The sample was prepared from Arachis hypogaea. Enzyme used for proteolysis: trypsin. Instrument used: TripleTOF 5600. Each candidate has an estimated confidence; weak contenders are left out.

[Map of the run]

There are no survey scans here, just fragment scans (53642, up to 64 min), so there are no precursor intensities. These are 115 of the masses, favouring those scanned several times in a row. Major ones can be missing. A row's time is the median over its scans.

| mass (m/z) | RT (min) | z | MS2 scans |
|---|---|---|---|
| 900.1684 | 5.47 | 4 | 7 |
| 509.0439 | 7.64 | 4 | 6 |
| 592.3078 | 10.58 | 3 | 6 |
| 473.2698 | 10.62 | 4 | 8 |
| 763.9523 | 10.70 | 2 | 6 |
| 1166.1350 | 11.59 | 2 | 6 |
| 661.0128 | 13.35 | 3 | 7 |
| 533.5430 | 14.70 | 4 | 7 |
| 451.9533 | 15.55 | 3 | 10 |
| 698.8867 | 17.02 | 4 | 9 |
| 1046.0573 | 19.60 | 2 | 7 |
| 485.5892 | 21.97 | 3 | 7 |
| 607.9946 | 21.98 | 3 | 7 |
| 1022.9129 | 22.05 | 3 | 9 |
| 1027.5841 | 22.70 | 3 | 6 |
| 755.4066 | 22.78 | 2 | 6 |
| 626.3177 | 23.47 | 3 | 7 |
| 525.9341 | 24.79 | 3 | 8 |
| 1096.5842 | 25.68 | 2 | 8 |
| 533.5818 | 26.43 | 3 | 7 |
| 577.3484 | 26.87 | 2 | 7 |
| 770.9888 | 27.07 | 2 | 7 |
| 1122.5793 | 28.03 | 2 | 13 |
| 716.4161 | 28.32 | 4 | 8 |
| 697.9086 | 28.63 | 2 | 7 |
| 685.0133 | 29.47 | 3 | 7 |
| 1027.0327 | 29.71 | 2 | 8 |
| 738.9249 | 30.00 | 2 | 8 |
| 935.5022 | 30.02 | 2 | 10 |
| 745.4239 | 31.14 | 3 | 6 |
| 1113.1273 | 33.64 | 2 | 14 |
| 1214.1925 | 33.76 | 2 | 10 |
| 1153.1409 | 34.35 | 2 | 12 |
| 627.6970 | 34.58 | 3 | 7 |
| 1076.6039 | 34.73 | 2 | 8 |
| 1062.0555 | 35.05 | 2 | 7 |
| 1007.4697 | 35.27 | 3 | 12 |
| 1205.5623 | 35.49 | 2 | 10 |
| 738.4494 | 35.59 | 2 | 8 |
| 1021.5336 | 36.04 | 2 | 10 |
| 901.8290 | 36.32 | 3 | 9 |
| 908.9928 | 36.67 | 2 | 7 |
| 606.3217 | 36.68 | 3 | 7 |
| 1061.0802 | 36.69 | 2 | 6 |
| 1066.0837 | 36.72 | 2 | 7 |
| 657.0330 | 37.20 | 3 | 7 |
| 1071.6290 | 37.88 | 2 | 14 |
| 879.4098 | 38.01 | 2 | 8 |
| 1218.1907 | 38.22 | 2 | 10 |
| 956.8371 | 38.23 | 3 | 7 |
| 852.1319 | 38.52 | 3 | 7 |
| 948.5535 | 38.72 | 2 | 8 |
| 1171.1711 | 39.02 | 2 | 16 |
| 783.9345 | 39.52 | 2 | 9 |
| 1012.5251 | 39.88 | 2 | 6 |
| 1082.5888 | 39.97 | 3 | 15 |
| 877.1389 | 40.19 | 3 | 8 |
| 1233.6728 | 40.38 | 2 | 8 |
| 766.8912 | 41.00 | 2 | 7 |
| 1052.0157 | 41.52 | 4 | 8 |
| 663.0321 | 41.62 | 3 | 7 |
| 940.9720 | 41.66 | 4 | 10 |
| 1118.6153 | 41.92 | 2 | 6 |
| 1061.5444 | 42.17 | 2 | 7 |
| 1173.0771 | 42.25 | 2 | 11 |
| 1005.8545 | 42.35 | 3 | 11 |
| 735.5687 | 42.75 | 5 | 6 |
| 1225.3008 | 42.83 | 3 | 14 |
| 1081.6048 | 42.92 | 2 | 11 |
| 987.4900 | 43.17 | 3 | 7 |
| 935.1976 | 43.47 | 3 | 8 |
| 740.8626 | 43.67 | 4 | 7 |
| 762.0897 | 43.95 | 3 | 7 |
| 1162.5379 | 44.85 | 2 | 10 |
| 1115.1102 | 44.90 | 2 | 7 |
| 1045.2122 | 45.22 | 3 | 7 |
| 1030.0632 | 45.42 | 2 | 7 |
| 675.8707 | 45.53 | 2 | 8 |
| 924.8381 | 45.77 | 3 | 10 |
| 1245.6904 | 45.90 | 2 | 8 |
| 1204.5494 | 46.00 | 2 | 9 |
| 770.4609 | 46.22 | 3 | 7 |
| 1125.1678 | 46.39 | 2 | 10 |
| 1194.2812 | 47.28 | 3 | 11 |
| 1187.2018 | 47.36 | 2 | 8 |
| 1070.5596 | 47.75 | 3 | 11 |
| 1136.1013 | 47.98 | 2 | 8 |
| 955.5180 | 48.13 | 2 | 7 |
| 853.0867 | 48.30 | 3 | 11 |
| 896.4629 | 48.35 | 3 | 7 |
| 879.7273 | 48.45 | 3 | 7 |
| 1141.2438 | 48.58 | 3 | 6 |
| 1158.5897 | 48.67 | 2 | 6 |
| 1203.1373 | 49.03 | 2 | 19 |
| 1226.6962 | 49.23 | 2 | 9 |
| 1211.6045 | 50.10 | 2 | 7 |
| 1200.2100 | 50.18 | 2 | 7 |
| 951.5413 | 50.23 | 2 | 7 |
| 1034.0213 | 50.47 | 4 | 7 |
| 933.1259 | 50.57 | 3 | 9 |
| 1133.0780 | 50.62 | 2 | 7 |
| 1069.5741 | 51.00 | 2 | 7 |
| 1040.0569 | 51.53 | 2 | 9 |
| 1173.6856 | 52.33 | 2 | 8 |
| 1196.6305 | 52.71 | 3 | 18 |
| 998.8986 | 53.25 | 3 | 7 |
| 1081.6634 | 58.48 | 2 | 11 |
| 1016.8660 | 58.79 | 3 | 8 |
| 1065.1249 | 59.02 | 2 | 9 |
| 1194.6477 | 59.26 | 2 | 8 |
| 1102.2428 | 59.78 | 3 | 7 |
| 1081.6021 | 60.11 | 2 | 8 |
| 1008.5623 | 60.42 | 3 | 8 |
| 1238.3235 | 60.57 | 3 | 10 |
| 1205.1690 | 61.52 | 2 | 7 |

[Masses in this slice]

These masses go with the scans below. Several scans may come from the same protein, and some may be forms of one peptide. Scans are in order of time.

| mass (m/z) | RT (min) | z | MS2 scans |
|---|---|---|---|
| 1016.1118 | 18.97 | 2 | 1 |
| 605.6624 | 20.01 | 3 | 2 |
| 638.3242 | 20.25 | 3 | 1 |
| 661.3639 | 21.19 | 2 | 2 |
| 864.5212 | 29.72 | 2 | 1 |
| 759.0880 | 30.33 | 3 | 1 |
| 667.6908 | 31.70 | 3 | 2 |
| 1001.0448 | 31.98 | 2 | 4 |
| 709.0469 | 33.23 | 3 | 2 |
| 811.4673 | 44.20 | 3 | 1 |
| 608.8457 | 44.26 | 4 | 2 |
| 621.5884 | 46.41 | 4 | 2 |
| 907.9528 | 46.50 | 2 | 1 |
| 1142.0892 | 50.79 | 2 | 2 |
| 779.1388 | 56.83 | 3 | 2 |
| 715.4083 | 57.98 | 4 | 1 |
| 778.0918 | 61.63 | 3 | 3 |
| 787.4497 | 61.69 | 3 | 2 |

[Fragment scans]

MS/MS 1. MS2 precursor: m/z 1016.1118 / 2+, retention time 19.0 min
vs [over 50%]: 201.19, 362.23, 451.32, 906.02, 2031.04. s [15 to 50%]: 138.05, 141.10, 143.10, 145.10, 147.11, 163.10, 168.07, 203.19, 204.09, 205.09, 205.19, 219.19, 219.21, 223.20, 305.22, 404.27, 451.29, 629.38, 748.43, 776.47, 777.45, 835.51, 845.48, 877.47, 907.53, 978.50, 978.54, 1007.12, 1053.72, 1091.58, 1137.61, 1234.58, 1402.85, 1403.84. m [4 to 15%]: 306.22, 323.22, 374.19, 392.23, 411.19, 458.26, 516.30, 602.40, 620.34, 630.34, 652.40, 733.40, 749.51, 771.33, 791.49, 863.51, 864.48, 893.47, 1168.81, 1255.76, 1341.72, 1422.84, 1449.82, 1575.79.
Call: [+304.2054]-GPGLFSDIGK[+304.2054]K[+304.2054]
Confidence: firm
Protein: Mitochondrial outer membrane protein porin (Ahy_Scaffold1g106999, A0A444WU52)
Assignments: 362.23 -> b1, 451.32 -> y1, 516.30 -> b3, 629.38 -> b4, 776.47 -> b5, 835.51 -> y10(2+), 845.48 -> b6-H2O, 1007.12 -> parent-H2O(2+), 1053.72 -> y4, 1255.76 -> y6, 1402.85 -> y7

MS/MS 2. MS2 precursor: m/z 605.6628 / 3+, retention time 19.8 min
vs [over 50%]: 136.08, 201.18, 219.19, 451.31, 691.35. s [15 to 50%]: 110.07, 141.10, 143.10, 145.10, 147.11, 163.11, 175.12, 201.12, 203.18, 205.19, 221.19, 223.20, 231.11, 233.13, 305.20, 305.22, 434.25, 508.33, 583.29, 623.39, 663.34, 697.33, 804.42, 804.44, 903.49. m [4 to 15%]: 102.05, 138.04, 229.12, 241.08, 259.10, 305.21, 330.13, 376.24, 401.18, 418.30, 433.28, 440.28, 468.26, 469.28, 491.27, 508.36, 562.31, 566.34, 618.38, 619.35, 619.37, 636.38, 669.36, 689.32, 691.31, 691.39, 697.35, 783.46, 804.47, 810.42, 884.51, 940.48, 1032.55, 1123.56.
Call: [+304.2054]-EQELVEFQGK[+304.2054]
Confidence: firm
Protein: Protein CROWDED NUCLEI (Ahy_B01g053193, A0A445ARD3)
Assignments: 102.05 -> imm. E, 305.21 -> tag ion, 434.25 -> b1, 451.31 -> y1, 508.33 -> y2, 562.31 -> b2, 618.38 -> y3-H2O, 619.37 -> y3-NH3, 636.38 -> y3, 663.34 -> a3, 691.35 -> b3, 691.39 -> y9(2+), 783.46 -> y4, 804.44 -> b4, 903.49 -> b5, 1032.55 -> b6

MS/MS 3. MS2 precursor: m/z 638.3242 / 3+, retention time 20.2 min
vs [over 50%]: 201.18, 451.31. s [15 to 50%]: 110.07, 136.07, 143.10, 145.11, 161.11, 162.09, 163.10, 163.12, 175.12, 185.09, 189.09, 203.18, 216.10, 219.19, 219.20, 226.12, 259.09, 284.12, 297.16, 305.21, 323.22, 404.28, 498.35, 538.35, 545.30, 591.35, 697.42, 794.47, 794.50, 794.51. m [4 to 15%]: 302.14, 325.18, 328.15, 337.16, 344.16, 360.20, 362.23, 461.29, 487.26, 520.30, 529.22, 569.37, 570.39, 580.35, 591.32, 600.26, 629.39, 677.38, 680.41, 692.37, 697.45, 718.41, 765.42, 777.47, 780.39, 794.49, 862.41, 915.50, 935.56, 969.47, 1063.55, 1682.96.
Call: [+42.0106]-SSQTTATEAAEPQAPLLR
Confidence: good
Protein: RING-type E3 ubiquitin transferase (Ahy_A05g022271, A0A445D083)
Assignments: 175.12 -> y1, 189.09 -> a2, 498.35 -> y4, 529.22 -> b5-H2O, 569.37 -> y5, 600.26 -> b6-H2O, 680.41 -> y6-NH3, 697.45 -> y6, 777.47 -> y7-NH3, 794.49 -> y7

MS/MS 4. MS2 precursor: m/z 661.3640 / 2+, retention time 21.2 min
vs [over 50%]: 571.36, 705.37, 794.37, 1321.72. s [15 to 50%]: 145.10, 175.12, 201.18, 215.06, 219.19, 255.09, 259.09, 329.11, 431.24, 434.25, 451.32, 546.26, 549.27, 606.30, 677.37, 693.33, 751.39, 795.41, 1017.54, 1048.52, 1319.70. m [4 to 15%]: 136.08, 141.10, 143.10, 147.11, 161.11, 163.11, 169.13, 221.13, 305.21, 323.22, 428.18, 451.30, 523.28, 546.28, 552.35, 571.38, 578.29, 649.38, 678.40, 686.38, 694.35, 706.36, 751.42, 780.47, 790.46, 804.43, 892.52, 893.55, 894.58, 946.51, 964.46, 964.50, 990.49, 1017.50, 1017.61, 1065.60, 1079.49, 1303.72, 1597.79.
Call: [+304.2054]-SMLDPVLSR
Confidence: good
Protein: Phthiocerol/phthiodiolone dimycocerosyl transferase C-terminal domain-containing protein (Ahy_A02g005635, A0A445E7G4)
Assignments: 175.12 -> y1, 523.28 -> b2, 571.36 -> y5, 686.38 -> y6, 751.39 -> b4

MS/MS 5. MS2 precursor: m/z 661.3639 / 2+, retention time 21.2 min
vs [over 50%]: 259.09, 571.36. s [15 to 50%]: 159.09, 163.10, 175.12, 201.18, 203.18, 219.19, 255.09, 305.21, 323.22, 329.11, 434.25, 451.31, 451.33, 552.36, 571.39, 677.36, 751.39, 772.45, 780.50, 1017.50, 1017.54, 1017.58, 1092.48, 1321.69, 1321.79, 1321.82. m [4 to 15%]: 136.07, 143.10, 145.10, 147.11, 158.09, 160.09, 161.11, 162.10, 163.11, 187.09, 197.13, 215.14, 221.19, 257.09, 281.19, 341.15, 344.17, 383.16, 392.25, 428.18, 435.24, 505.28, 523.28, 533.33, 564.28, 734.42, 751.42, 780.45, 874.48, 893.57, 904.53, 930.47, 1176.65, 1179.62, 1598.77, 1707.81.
Same precursor as scan 4 and at about the same time. Recurring here: scan 4's b2, b4, y1 and y5.
Call: [+304.2054]-SMLDPVLSR
Confidence: firm
Protein: Phthiocerol/phthiodiolone dimycocerosyl transferase C-terminal domain-containing protein (Ahy_A02g005635, A0A445E7G4)
Assignments: 158.09 -> y1-NH3, 175.12 -> y1, 305.21 -> tag ion, 392.25 -> b1, 505.28 -> b2-H2O, 523.28 -> b2, 571.36 -> y5, 751.39 -> b4

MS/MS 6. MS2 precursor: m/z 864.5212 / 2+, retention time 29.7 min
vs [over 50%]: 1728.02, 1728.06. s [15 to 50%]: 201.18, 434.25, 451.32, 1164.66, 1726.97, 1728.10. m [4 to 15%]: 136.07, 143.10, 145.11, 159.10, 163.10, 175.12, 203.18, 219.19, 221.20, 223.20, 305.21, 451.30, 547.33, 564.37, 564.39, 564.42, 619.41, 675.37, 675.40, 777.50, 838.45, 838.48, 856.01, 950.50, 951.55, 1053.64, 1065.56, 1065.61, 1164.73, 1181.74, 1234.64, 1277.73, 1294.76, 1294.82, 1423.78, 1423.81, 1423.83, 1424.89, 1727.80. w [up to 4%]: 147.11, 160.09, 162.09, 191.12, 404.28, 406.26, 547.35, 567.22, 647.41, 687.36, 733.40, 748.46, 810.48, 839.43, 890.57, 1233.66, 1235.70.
Call: [+304.2054]-ELQYINVLK[+304.2054]
Confidence: firm
Protein: Protein CROWDED NUCLEI (Ahy_B01g053193, A0A445ARD3)
Assignments: 136.07 -> imm. Y, 305.21 -> tag ion, 406.26 -> a1, 451.32 -> y1, 547.33 -> b2, 564.39 -> y2, 647.41 -> a3, 675.40 -> b3, 838.45 -> b4, 856.01 -> parent-NH3(2+), 951.55 -> b5, 1053.64 -> y6, 1164.66 -> b7, 1181.74 -> y7, 1277.73 -> b8, 1294.82 -> y8, 1728.06 -> parent

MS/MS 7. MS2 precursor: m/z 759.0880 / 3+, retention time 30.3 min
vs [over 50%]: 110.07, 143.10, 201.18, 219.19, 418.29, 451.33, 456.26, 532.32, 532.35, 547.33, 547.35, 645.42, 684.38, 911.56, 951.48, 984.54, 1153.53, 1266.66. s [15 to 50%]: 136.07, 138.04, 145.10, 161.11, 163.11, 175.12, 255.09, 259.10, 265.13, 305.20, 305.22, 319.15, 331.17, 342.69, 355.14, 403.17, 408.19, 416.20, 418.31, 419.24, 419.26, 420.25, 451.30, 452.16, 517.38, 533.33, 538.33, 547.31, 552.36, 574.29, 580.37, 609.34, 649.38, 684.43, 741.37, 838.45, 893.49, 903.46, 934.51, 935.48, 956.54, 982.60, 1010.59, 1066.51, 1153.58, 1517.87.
Call: [+304.2054]-LEHINVLSNNVEYLASR
Confidence: fair
Protein: Serine decarboxylase (Ahy_A09g043313, A0A445BI14), if the peptide is right
Assignments: 110.07 -> imm. H, 136.07 -> imm. Y, 175.12 -> y1, 418.29 -> b1, 456.26 -> b5(2+), 547.33 -> b2, 609.34 -> y5, 684.38 -> b3, 951.48 -> y8, 982.60 -> a6, 1010.59 -> b6

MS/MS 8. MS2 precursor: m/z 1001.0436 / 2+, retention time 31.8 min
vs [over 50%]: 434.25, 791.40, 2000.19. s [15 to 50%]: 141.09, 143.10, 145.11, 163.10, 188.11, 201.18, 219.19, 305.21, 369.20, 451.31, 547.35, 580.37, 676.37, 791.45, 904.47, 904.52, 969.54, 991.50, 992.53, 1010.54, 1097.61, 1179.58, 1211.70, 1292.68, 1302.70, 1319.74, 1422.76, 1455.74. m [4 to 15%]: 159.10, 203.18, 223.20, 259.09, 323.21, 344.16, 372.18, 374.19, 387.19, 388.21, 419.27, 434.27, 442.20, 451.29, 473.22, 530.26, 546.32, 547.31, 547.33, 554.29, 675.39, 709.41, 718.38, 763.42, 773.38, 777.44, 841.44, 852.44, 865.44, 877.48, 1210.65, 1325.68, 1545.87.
Call: [+304.2054]-ELEDLSSTLEEK[+304.2054]
Confidence: firm
Protein: Protein CROWDED NUCLEI (Ahy_B01g053193, A0A445ARD3)
Assignments: 305.21 -> tag ion, 434.25 -> b1, 451.31 -> y1, 473.22 -> internal TLEE, 547.35 -> b2, 580.37 -> y2, 676.37 -> b3, 709.41 -> y3, 773.38 -> b4-H2O, 791.40 -> b4, 904.47 -> b5, 991.50 -> b6, 992.53 -> parent-NH3(2+), 1010.54 -> y6, 1097.61 -> y7, 1179.58 -> b8, 1292.68 -> b9, 1325.68 -> y9

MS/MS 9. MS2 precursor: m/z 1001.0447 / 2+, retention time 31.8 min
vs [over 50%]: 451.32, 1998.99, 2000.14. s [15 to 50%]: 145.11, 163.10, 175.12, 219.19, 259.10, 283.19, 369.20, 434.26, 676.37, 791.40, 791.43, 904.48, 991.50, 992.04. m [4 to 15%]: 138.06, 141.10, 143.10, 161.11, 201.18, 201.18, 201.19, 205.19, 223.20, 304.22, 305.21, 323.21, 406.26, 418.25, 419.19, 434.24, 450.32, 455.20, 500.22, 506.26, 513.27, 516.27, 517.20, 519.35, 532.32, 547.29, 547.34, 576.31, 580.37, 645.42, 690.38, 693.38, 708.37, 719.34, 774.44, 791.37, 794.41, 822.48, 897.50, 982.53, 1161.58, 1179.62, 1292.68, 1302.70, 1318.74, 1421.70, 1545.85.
The same precursor as scan 8 and at about the same time. Recurring here: that scan's b2, b3, b4, b5, b9, y1 and y2.
Call: [+304.2054]-ELEDLSSTLEEK[+304.2054]
Confidence: firm
Protein: Protein CROWDED NUCLEI (Ahy_B01g053193, A0A445ARD3)
Assignments: 305.21 -> tag ion, 406.26 -> a1, 451.32 -> y1, 519.35 -> a2, 547.34 -> b2, 580.37 -> y2, 676.37 -> b3, 791.40 -> b4, 822.48 -> y4, 904.48 -> b5, 992.04 -> parent-H2O(2+), 1161.58 -> b8-H2O, 1179.62 -> b8, 1292.68 -> b9, 1421.70 -> b10

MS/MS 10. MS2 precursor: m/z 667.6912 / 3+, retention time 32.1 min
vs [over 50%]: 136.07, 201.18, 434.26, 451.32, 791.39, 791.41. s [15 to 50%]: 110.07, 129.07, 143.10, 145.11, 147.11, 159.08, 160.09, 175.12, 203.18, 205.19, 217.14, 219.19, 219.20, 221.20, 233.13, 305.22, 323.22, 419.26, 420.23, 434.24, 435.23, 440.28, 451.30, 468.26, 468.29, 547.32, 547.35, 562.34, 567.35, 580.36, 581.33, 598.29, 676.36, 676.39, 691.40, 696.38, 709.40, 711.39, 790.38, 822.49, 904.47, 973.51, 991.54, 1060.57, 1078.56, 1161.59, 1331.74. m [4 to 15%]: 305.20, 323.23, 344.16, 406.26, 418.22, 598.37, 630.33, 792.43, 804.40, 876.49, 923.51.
The same neutral mass as scan 8, in a different charge state and at about the same time. Shared peaks include that scan's b2, b4, y1, y2 and y3.
Call: [+304.2054]-ELEDLSSTLEEK[+304.2054]
Confidence: firm
Protein: Protein CROWDED NUCLEI (Ahy_B01g053193, A0A445ARD3)
Assignments: 406.26 -> a1, 434.26 -> b1, 451.32 -> y1, 547.35 -> b2, 562.34 -> y2-H2O, 580.36 -> y2, 676.39 -> b3, 691.40 -> y3-H2O, 709.40 -> y3, 791.41 -> b4, 822.49 -> y4, 973.51 -> b6-H2O, 991.54 -> b6, 1060.57 -> b7-H2O, 1078.56 -> b7, 1161.59 -> b8-H2O

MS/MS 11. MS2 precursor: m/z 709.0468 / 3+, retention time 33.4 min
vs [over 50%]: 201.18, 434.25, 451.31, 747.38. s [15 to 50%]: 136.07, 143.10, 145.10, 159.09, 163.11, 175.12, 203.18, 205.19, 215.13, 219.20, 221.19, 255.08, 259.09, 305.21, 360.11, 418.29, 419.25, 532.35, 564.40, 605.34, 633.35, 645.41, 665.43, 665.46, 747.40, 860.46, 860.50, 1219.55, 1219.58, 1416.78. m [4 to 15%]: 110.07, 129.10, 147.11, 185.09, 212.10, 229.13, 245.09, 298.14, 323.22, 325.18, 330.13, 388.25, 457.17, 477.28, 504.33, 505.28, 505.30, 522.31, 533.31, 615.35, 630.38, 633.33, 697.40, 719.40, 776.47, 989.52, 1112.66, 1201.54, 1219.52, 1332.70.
Call: [+304.2054]-EAQNLEDDLQTLK[+304.2054]
Confidence: firm
Protein: BRO1 domain-containing protein (Ahy_A09g042126, A0A445BEV0)
Assignments: 360.11 -> internal EDD, 388.25 -> y4-H2O(2+), 434.25 -> b1, 451.31 -> y1, 505.28 -> b2, 564.40 -> y2, 615.35 -> b3-H2O, 633.35 -> b3, 665.46 -> y3, 719.40 -> a4, 747.40 -> b4, 776.47 -> y4-NH3, 860.46 -> b5, 989.52 -> b6, 1201.54 -> b8-H2O, 1219.58 -> b8

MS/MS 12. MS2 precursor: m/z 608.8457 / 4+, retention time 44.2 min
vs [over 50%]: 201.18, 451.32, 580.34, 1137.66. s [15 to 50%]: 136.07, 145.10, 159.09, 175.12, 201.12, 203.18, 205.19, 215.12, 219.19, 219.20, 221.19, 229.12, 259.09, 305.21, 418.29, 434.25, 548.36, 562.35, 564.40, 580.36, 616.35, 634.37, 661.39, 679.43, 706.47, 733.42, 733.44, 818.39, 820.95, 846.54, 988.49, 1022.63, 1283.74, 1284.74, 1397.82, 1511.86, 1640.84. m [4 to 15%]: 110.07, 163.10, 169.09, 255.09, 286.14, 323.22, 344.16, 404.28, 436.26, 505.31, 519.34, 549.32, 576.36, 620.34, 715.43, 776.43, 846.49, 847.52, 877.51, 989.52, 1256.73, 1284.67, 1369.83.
Call: [+304.2054]-GK[+304.2054]LDDFLNELVEK[+304.2054]
Confidence: firm
Protein: Serine decarboxylase (Ahy_A09g043313, A0A445BI14)
Assignments: 451.32 -> y1, 562.35 -> y2-H2O, 580.36 -> y2, 634.37 -> b6-NH3(2+), 679.43 -> y3, 820.95 -> b9(2+), 1137.66 -> b5, 1284.74 -> b6, 1369.83 -> a7, 1397.82 -> b7, 1511.86 -> b8

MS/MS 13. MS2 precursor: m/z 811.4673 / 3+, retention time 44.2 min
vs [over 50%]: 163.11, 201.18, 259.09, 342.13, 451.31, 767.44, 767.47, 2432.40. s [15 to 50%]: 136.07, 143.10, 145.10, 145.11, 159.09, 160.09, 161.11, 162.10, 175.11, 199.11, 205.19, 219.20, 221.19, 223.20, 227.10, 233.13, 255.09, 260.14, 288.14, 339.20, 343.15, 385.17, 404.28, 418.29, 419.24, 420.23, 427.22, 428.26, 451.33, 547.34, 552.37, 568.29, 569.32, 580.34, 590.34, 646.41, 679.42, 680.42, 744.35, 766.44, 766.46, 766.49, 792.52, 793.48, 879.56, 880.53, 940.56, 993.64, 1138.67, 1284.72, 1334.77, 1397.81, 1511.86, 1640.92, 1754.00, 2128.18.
The same neutral mass as scan 12, in a different charge state and at about the same time. Recurring here: that scan's b6, b7, b8, y1 and y3.
Call: [+304.2054]-GK[+304.2054]LDDFLNELVEK[+304.2054]
Confidence: good
Protein: Serine decarboxylase (Ahy_A09g043313, A0A445BI14)
Assignments: 451.33 -> y1, 679.42 -> y3, 792.52 -> y4, 1284.72 -> b6, 1397.81 -> b7, 1511.86 -> b8, 1640.92 -> b9, 1754.00 -> b10

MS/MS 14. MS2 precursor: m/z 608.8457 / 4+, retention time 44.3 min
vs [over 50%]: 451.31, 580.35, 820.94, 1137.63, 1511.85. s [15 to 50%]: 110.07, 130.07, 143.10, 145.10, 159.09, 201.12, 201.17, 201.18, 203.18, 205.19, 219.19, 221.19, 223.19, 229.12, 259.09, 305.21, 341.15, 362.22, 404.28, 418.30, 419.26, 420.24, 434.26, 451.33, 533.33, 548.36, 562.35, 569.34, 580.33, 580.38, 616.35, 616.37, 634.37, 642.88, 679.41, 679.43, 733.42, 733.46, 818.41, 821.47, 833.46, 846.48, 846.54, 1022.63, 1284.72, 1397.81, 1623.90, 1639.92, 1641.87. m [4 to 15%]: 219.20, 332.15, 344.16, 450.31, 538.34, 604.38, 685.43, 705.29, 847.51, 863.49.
Same precursor as scan 12 and at about the same time. Shared peaks include that scan's b6, b7, b8, b9(2+), y1, y2 and y3.
Call: [+304.2054]-GK[+304.2054]LDDFLNELVEK[+304.2054]
Confidence: firm
Protein: Serine decarboxylase (Ahy_A09g043313, A0A445BI14)
Assignments: 305.21 -> tag ion, 362.22 -> b1, 451.31 -> y1, 562.35 -> y2-H2O, 569.34 -> b5(2+), 580.35 -> y2, 634.37 -> b6-NH3(2+), 642.88 -> b6(2+), 679.43 -> y3, 820.94 -> b9(2+), 1022.63 -> b4, 1284.72 -> b6, 1397.81 -> b7, 1511.85 -> b8, 1623.90 -> b9-NH3

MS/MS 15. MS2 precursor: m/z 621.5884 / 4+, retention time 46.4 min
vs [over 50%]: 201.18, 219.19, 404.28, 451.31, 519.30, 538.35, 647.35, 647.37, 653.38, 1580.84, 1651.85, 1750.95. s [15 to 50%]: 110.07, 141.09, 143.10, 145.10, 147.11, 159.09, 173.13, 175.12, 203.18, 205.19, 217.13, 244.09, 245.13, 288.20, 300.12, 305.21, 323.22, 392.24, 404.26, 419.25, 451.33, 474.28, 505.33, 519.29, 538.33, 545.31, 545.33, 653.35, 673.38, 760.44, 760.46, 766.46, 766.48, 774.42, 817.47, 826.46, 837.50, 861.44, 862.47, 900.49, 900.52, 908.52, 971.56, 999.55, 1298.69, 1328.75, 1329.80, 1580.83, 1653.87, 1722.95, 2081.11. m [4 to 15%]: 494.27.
Call: [+304.2054]-VN[+0.9840]QIGTVTESIQAALDSK[+304.2054]
Confidence: firm
Protein: phosphopyruvate hydratase (Ahy_B10g105156, A0A444X7E6)
Assignments: 404.28 -> b1, 419.25 -> y5(2+), 451.33 -> y1, 519.30 -> b2, 538.35 -> y2, 647.37 -> b3, 653.38 -> y3, 760.46 -> b4, 766.46 -> y4, 774.42 -> y12-H2O(2+), 817.47 -> b5, 837.50 -> y5, 862.47 -> y14(2+), 900.52 -> b6-H2O, 908.52 -> y6

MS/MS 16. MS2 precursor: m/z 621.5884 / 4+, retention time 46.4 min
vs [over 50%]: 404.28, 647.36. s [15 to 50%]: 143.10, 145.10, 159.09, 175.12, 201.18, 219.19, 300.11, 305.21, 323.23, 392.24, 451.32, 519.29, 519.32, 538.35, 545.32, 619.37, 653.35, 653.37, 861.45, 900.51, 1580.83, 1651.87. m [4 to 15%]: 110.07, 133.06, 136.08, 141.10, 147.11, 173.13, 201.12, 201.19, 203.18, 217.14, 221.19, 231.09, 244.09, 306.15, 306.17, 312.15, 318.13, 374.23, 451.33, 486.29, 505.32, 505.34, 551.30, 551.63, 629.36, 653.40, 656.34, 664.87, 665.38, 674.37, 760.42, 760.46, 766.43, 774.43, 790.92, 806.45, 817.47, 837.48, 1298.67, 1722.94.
The same precursor as scan 15 and at about the same time. Shared peaks include scan 15's b1, b3, b4, b5, y1, y2, y3 and y5.
Call: [+304.2054]-VN[+0.9840]QIGTVTESIQAALDSK[+304.2054]
Confidence: good
Protein: phosphopyruvate hydratase (Ahy_B10g105156, A0A444X7E6)
Assignments: 305.21 -> tag ion, 404.28 -> b1, 451.32 -> y1, 519.32 -> b2, 538.35 -> y2, 619.37 -> a3, 629.36 -> b3-H2O, 647.36 -> b3, 653.37 -> y3, 674.37 -> y10-H2O(2+), 760.46 -> b4, 774.43 -> y12-H2O(2+), 817.47 -> b5, 837.48 -> y5, 900.51 -> b6-H2O

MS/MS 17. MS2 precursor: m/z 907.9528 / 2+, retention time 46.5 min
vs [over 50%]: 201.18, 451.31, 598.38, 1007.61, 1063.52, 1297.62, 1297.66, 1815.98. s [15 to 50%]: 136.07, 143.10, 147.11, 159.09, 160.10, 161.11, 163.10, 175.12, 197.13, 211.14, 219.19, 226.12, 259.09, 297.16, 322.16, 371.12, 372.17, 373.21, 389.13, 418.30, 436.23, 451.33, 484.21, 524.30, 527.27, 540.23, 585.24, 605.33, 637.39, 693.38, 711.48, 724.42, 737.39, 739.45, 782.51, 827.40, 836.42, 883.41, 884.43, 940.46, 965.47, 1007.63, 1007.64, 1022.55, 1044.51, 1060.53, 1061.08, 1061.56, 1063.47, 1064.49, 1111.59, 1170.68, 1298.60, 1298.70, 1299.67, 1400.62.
Call: unassigned

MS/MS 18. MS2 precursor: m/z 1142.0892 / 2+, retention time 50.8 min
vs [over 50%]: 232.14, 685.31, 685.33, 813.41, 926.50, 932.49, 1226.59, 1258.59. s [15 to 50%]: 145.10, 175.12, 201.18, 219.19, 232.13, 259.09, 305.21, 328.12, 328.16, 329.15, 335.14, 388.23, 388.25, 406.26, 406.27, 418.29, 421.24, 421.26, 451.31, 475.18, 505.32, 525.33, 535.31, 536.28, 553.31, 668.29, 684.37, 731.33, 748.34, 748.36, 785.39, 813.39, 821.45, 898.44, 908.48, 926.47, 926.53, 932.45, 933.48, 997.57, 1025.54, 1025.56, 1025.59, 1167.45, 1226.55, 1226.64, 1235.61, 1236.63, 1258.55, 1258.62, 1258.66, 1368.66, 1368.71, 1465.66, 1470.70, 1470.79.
Call: [+304.2054]-TFMELVPNDALPDDFVR
Confidence: firm
Protein: Pyridine nucleotide-disulfide oxidoreductase domain-containing protein 2 (Ahy_A08g040484, A0A445BZB4)
Assignments: 175.12 -> y1, 305.21 -> tag ion, 328.12 -> internal PDD, 406.26 -> b1, 421.26 -> y3, 475.18 -> internal PDDF, 525.33 -> a2, 535.31 -> b2-H2O, 536.28 -> y4, 684.37 -> b3, 731.33 -> y6-NH3, 748.36 -> y6, 813.41 -> b4, 908.48 -> b5-H2O, 926.50 -> b5, 932.49 -> y8, 997.57 -> a6, 1025.56 -> b6, 1258.62 -> y11

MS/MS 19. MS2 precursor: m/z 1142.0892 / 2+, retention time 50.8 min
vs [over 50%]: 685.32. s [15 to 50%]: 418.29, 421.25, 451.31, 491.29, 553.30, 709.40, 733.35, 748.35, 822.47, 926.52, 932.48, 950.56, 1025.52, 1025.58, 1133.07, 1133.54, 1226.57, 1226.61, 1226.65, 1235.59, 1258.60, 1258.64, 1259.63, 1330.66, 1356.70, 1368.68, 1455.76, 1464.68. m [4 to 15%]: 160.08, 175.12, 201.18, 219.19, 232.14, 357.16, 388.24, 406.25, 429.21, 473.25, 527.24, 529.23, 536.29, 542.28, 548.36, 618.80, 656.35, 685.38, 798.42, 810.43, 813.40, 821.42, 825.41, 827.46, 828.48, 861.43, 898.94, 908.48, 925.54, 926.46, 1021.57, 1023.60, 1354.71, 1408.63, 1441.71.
The same precursor as scan 18 and at about the same time. Recurring here: scan 18's b1, b4, b6, y1, y3, y6, y8 and y11.
Call: [+304.2054]-TFMELVPNDALPDDFVR
Confidence: good
Protein: Pyridine nucleotide-disulfide oxidoreductase domain-containing protein 2 (Ahy_A08g040484, A0A445BZB4)
Assignments: 175.12 -> y1, 406.25 -> b1, 421.25 -> y3, 748.35 -> y6, 813.40 -> b4, 861.43 -> y7, 908.48 -> b5-H2O, 932.48 -> y8, 1025.58 -> b6, 1133.07 -> parent-H2O(2+), 1133.54 -> parent-NH3(2+), 1258.60 -> y11

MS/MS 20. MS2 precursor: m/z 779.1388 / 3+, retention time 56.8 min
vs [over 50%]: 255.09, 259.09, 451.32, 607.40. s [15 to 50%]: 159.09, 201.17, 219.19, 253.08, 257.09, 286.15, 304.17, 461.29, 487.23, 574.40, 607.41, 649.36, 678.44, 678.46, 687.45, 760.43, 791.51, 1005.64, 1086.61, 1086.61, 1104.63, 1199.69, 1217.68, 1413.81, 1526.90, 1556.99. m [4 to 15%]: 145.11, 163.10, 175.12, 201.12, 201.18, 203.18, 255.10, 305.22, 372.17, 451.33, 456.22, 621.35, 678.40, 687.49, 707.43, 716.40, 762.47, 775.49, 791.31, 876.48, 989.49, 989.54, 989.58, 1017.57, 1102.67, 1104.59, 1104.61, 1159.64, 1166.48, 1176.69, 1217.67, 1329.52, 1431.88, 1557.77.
Call: [+304.2054]-GVLISNESILTLLAGVK[+304.2054]
Confidence: good
Protein: Long-chain-fatty-acid--CoA ligase (Ahy_A05g024709, A0A445D6G5)
Assignments: 451.32 -> y1, 574.40 -> b3, 607.41 -> y3, 678.44 -> y4, 1017.57 -> b7, 1086.61 -> b8-H2O, 1104.63 -> b8, 1199.69 -> b9-H2O, 1217.68 -> b9, 1413.81 -> b11-H2O, 1526.90 -> b12-H2O

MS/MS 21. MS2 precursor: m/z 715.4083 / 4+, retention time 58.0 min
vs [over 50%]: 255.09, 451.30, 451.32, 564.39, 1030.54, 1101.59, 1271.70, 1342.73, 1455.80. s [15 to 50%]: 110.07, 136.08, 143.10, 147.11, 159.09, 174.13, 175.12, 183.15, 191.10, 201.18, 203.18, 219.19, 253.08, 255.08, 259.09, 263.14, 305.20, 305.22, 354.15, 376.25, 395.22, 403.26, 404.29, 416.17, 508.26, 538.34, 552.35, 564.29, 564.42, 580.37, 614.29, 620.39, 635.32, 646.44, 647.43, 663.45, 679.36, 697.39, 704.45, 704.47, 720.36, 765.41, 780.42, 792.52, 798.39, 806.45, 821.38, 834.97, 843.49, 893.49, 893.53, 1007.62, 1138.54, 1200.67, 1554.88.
Call: unassigned

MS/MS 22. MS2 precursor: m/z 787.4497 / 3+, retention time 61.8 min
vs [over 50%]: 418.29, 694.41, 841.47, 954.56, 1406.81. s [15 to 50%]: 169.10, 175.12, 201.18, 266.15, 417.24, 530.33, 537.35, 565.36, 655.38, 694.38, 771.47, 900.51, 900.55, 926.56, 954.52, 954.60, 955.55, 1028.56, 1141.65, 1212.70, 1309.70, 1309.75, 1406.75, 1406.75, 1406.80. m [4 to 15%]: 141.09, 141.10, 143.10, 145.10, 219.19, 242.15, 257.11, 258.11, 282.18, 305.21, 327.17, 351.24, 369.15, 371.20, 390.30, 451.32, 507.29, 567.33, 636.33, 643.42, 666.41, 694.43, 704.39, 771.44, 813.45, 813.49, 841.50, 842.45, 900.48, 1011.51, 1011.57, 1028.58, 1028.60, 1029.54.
Call: [+304.2054]-LFEFLPPAIQEQLLLER
Confidence: fair
Assignments: 141.10 -> internal PA-CO, 169.10 -> internal PA, 175.12 -> y1, 242.15 -> internal IQ, 282.18 -> internal PAI, 305.21 -> tag ion, 390.30 -> a1, 417.24 -> y3, 418.29 -> b1, 507.29 -> internal PPAIQ, 530.33 -> y4, 565.36 -> b2, 643.42 -> y5, 655.38 -> y11(2+), 666.41 -> a3, 694.41 -> b3, 771.47 -> y6, 841.47 -> b4, 900.51 -> y7, 926.56 -> a5, 954.56 -> b5, 1028.58 -> y8, 1141.65 -> y9, 1212.70 -> y10, 1309.75 -> y11, 1406.80 -> y12

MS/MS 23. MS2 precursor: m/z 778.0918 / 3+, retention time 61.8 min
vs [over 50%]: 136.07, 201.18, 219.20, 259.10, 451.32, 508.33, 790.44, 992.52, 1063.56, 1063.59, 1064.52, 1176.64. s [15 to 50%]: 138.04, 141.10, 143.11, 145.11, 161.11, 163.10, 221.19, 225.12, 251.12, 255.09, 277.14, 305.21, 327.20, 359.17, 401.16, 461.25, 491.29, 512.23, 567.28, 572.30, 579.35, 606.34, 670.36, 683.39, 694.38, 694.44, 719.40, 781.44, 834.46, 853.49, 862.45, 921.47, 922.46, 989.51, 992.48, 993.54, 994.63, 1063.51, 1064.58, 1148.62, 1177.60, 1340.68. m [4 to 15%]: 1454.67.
Call: [+304.2054]-WDIAMAAIYLVSDAGK[+304.2054]
Confidence: firm
Protein: 2,4-dienoyl-CoA reductase [(3E)-enoyl-CoA-producing] (Ahy_B03g066338, A0A445A3R7)
Assignments: 136.07 -> imm. Y, 305.21 -> tag ion, 451.32 -> y1, 491.29 -> b1, 508.33 -> y2, 719.40 -> b3, 781.44 -> y5, 790.44 -> b4, 921.47 -> b5, 992.52 -> b6, 1063.56 -> b7, 1176.64 -> b8

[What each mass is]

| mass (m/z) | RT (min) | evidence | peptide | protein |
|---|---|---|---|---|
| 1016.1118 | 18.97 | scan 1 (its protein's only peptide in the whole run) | [+304.2054]-GPGLFSDIGK[+304.2054]K[+304.2054] | Mitochondrial outer membrane protein porin (A0A444WU52) (rests on one peptide) |
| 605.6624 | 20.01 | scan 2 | [+304.2054]-EQELVEFQGK[+304.2054] | Protein CROWDED NUCLEI (A0A445ARD3) |
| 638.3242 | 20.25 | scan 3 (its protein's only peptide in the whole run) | [+42.0106]-SSQTTATEAAEPQAPLLR | RING-type E3 ubiquitin transferase (A0A445D083) (rests on one peptide) |
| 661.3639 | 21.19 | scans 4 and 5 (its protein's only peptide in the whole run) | [+304.2054]-SMLDPVLSR | Phthiocerol/phthiodiolone dimycocerosyl transferase C-terminal domain-containing protein (A0A445E7G4) (rests on one peptide) |
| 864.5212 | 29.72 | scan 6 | [+304.2054]-ELQYINVLK[+304.2054] | Protein CROWDED NUCLEI (A0A445ARD3) |
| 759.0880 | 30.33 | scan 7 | [+304.2054]-LEHINVLSNNVEYLASR (uncertain) | Serine decarboxylase (A0A445BI14), if the peptide is right |
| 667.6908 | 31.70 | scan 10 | [+304.2054]-ELEDLSSTLEEK[+304.2054] | Protein CROWDED NUCLEI (A0A445ARD3) |
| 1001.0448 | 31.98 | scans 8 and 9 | [+304.2054]-ELEDLSSTLEEK[+304.2054] | Protein CROWDED NUCLEI (A0A445ARD3) |
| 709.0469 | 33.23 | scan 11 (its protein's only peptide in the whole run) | [+304.2054]-EAQNLEDDLQTLK[+304.2054] | BRO1 domain-containing protein (A0A445BEV0) (rests on one peptide) |
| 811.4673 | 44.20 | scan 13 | [+304.2054]-GK[+304.2054]LDDFLNELVEK[+304.2054] | Serine decarboxylase (A0A445BI14) |
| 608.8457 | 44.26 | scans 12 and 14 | [+304.2054]-GK[+304.2054]LDDFLNELVEK[+304.2054] | Serine decarboxylase (A0A445BI14) |
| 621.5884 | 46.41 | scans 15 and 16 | [+304.2054]-VN[+0.9840]QIGTVTESIQAALDSK[+304.2054] | phosphopyruvate hydratase (A0A444X7E6) |
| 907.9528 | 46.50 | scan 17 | unlabelled | - |
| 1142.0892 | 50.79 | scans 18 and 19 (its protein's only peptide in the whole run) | [+304.2054]-TFMELVPNDALPDDFVR | Pyridine nucleotide-disulfide oxidoreductase domain-containing protein 2 (A0A445BZB4) (rests on one peptide) |
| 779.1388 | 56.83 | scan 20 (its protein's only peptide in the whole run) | [+304.2054]-GVLISNESILTLLAGVK[+304.2054] | Long-chain-fatty-acid--CoA ligase (A0A445D6G5) (rests on one peptide) |
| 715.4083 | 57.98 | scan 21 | unlabelled | - |
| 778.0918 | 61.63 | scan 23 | [+304.2054]-WDIAMAAIYLVSDAGK[+304.2054] | 2,4-dienoyl-CoA reductase [(3E)-enoyl-CoA-producing] (A0A445A3R7) |
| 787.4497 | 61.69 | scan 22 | [+304.2054]-LFEFLPPAIQEQLLLER (uncertain) | - |

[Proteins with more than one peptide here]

- Scans 2, 6, 8, 9 and 10: 3 peptides of Protein CROWDED NUCLEI (Ahy_B01g053193, A0A445ARD3). These scans cover residues 327-336, 419-430 and 654-662 of its 1037 residues.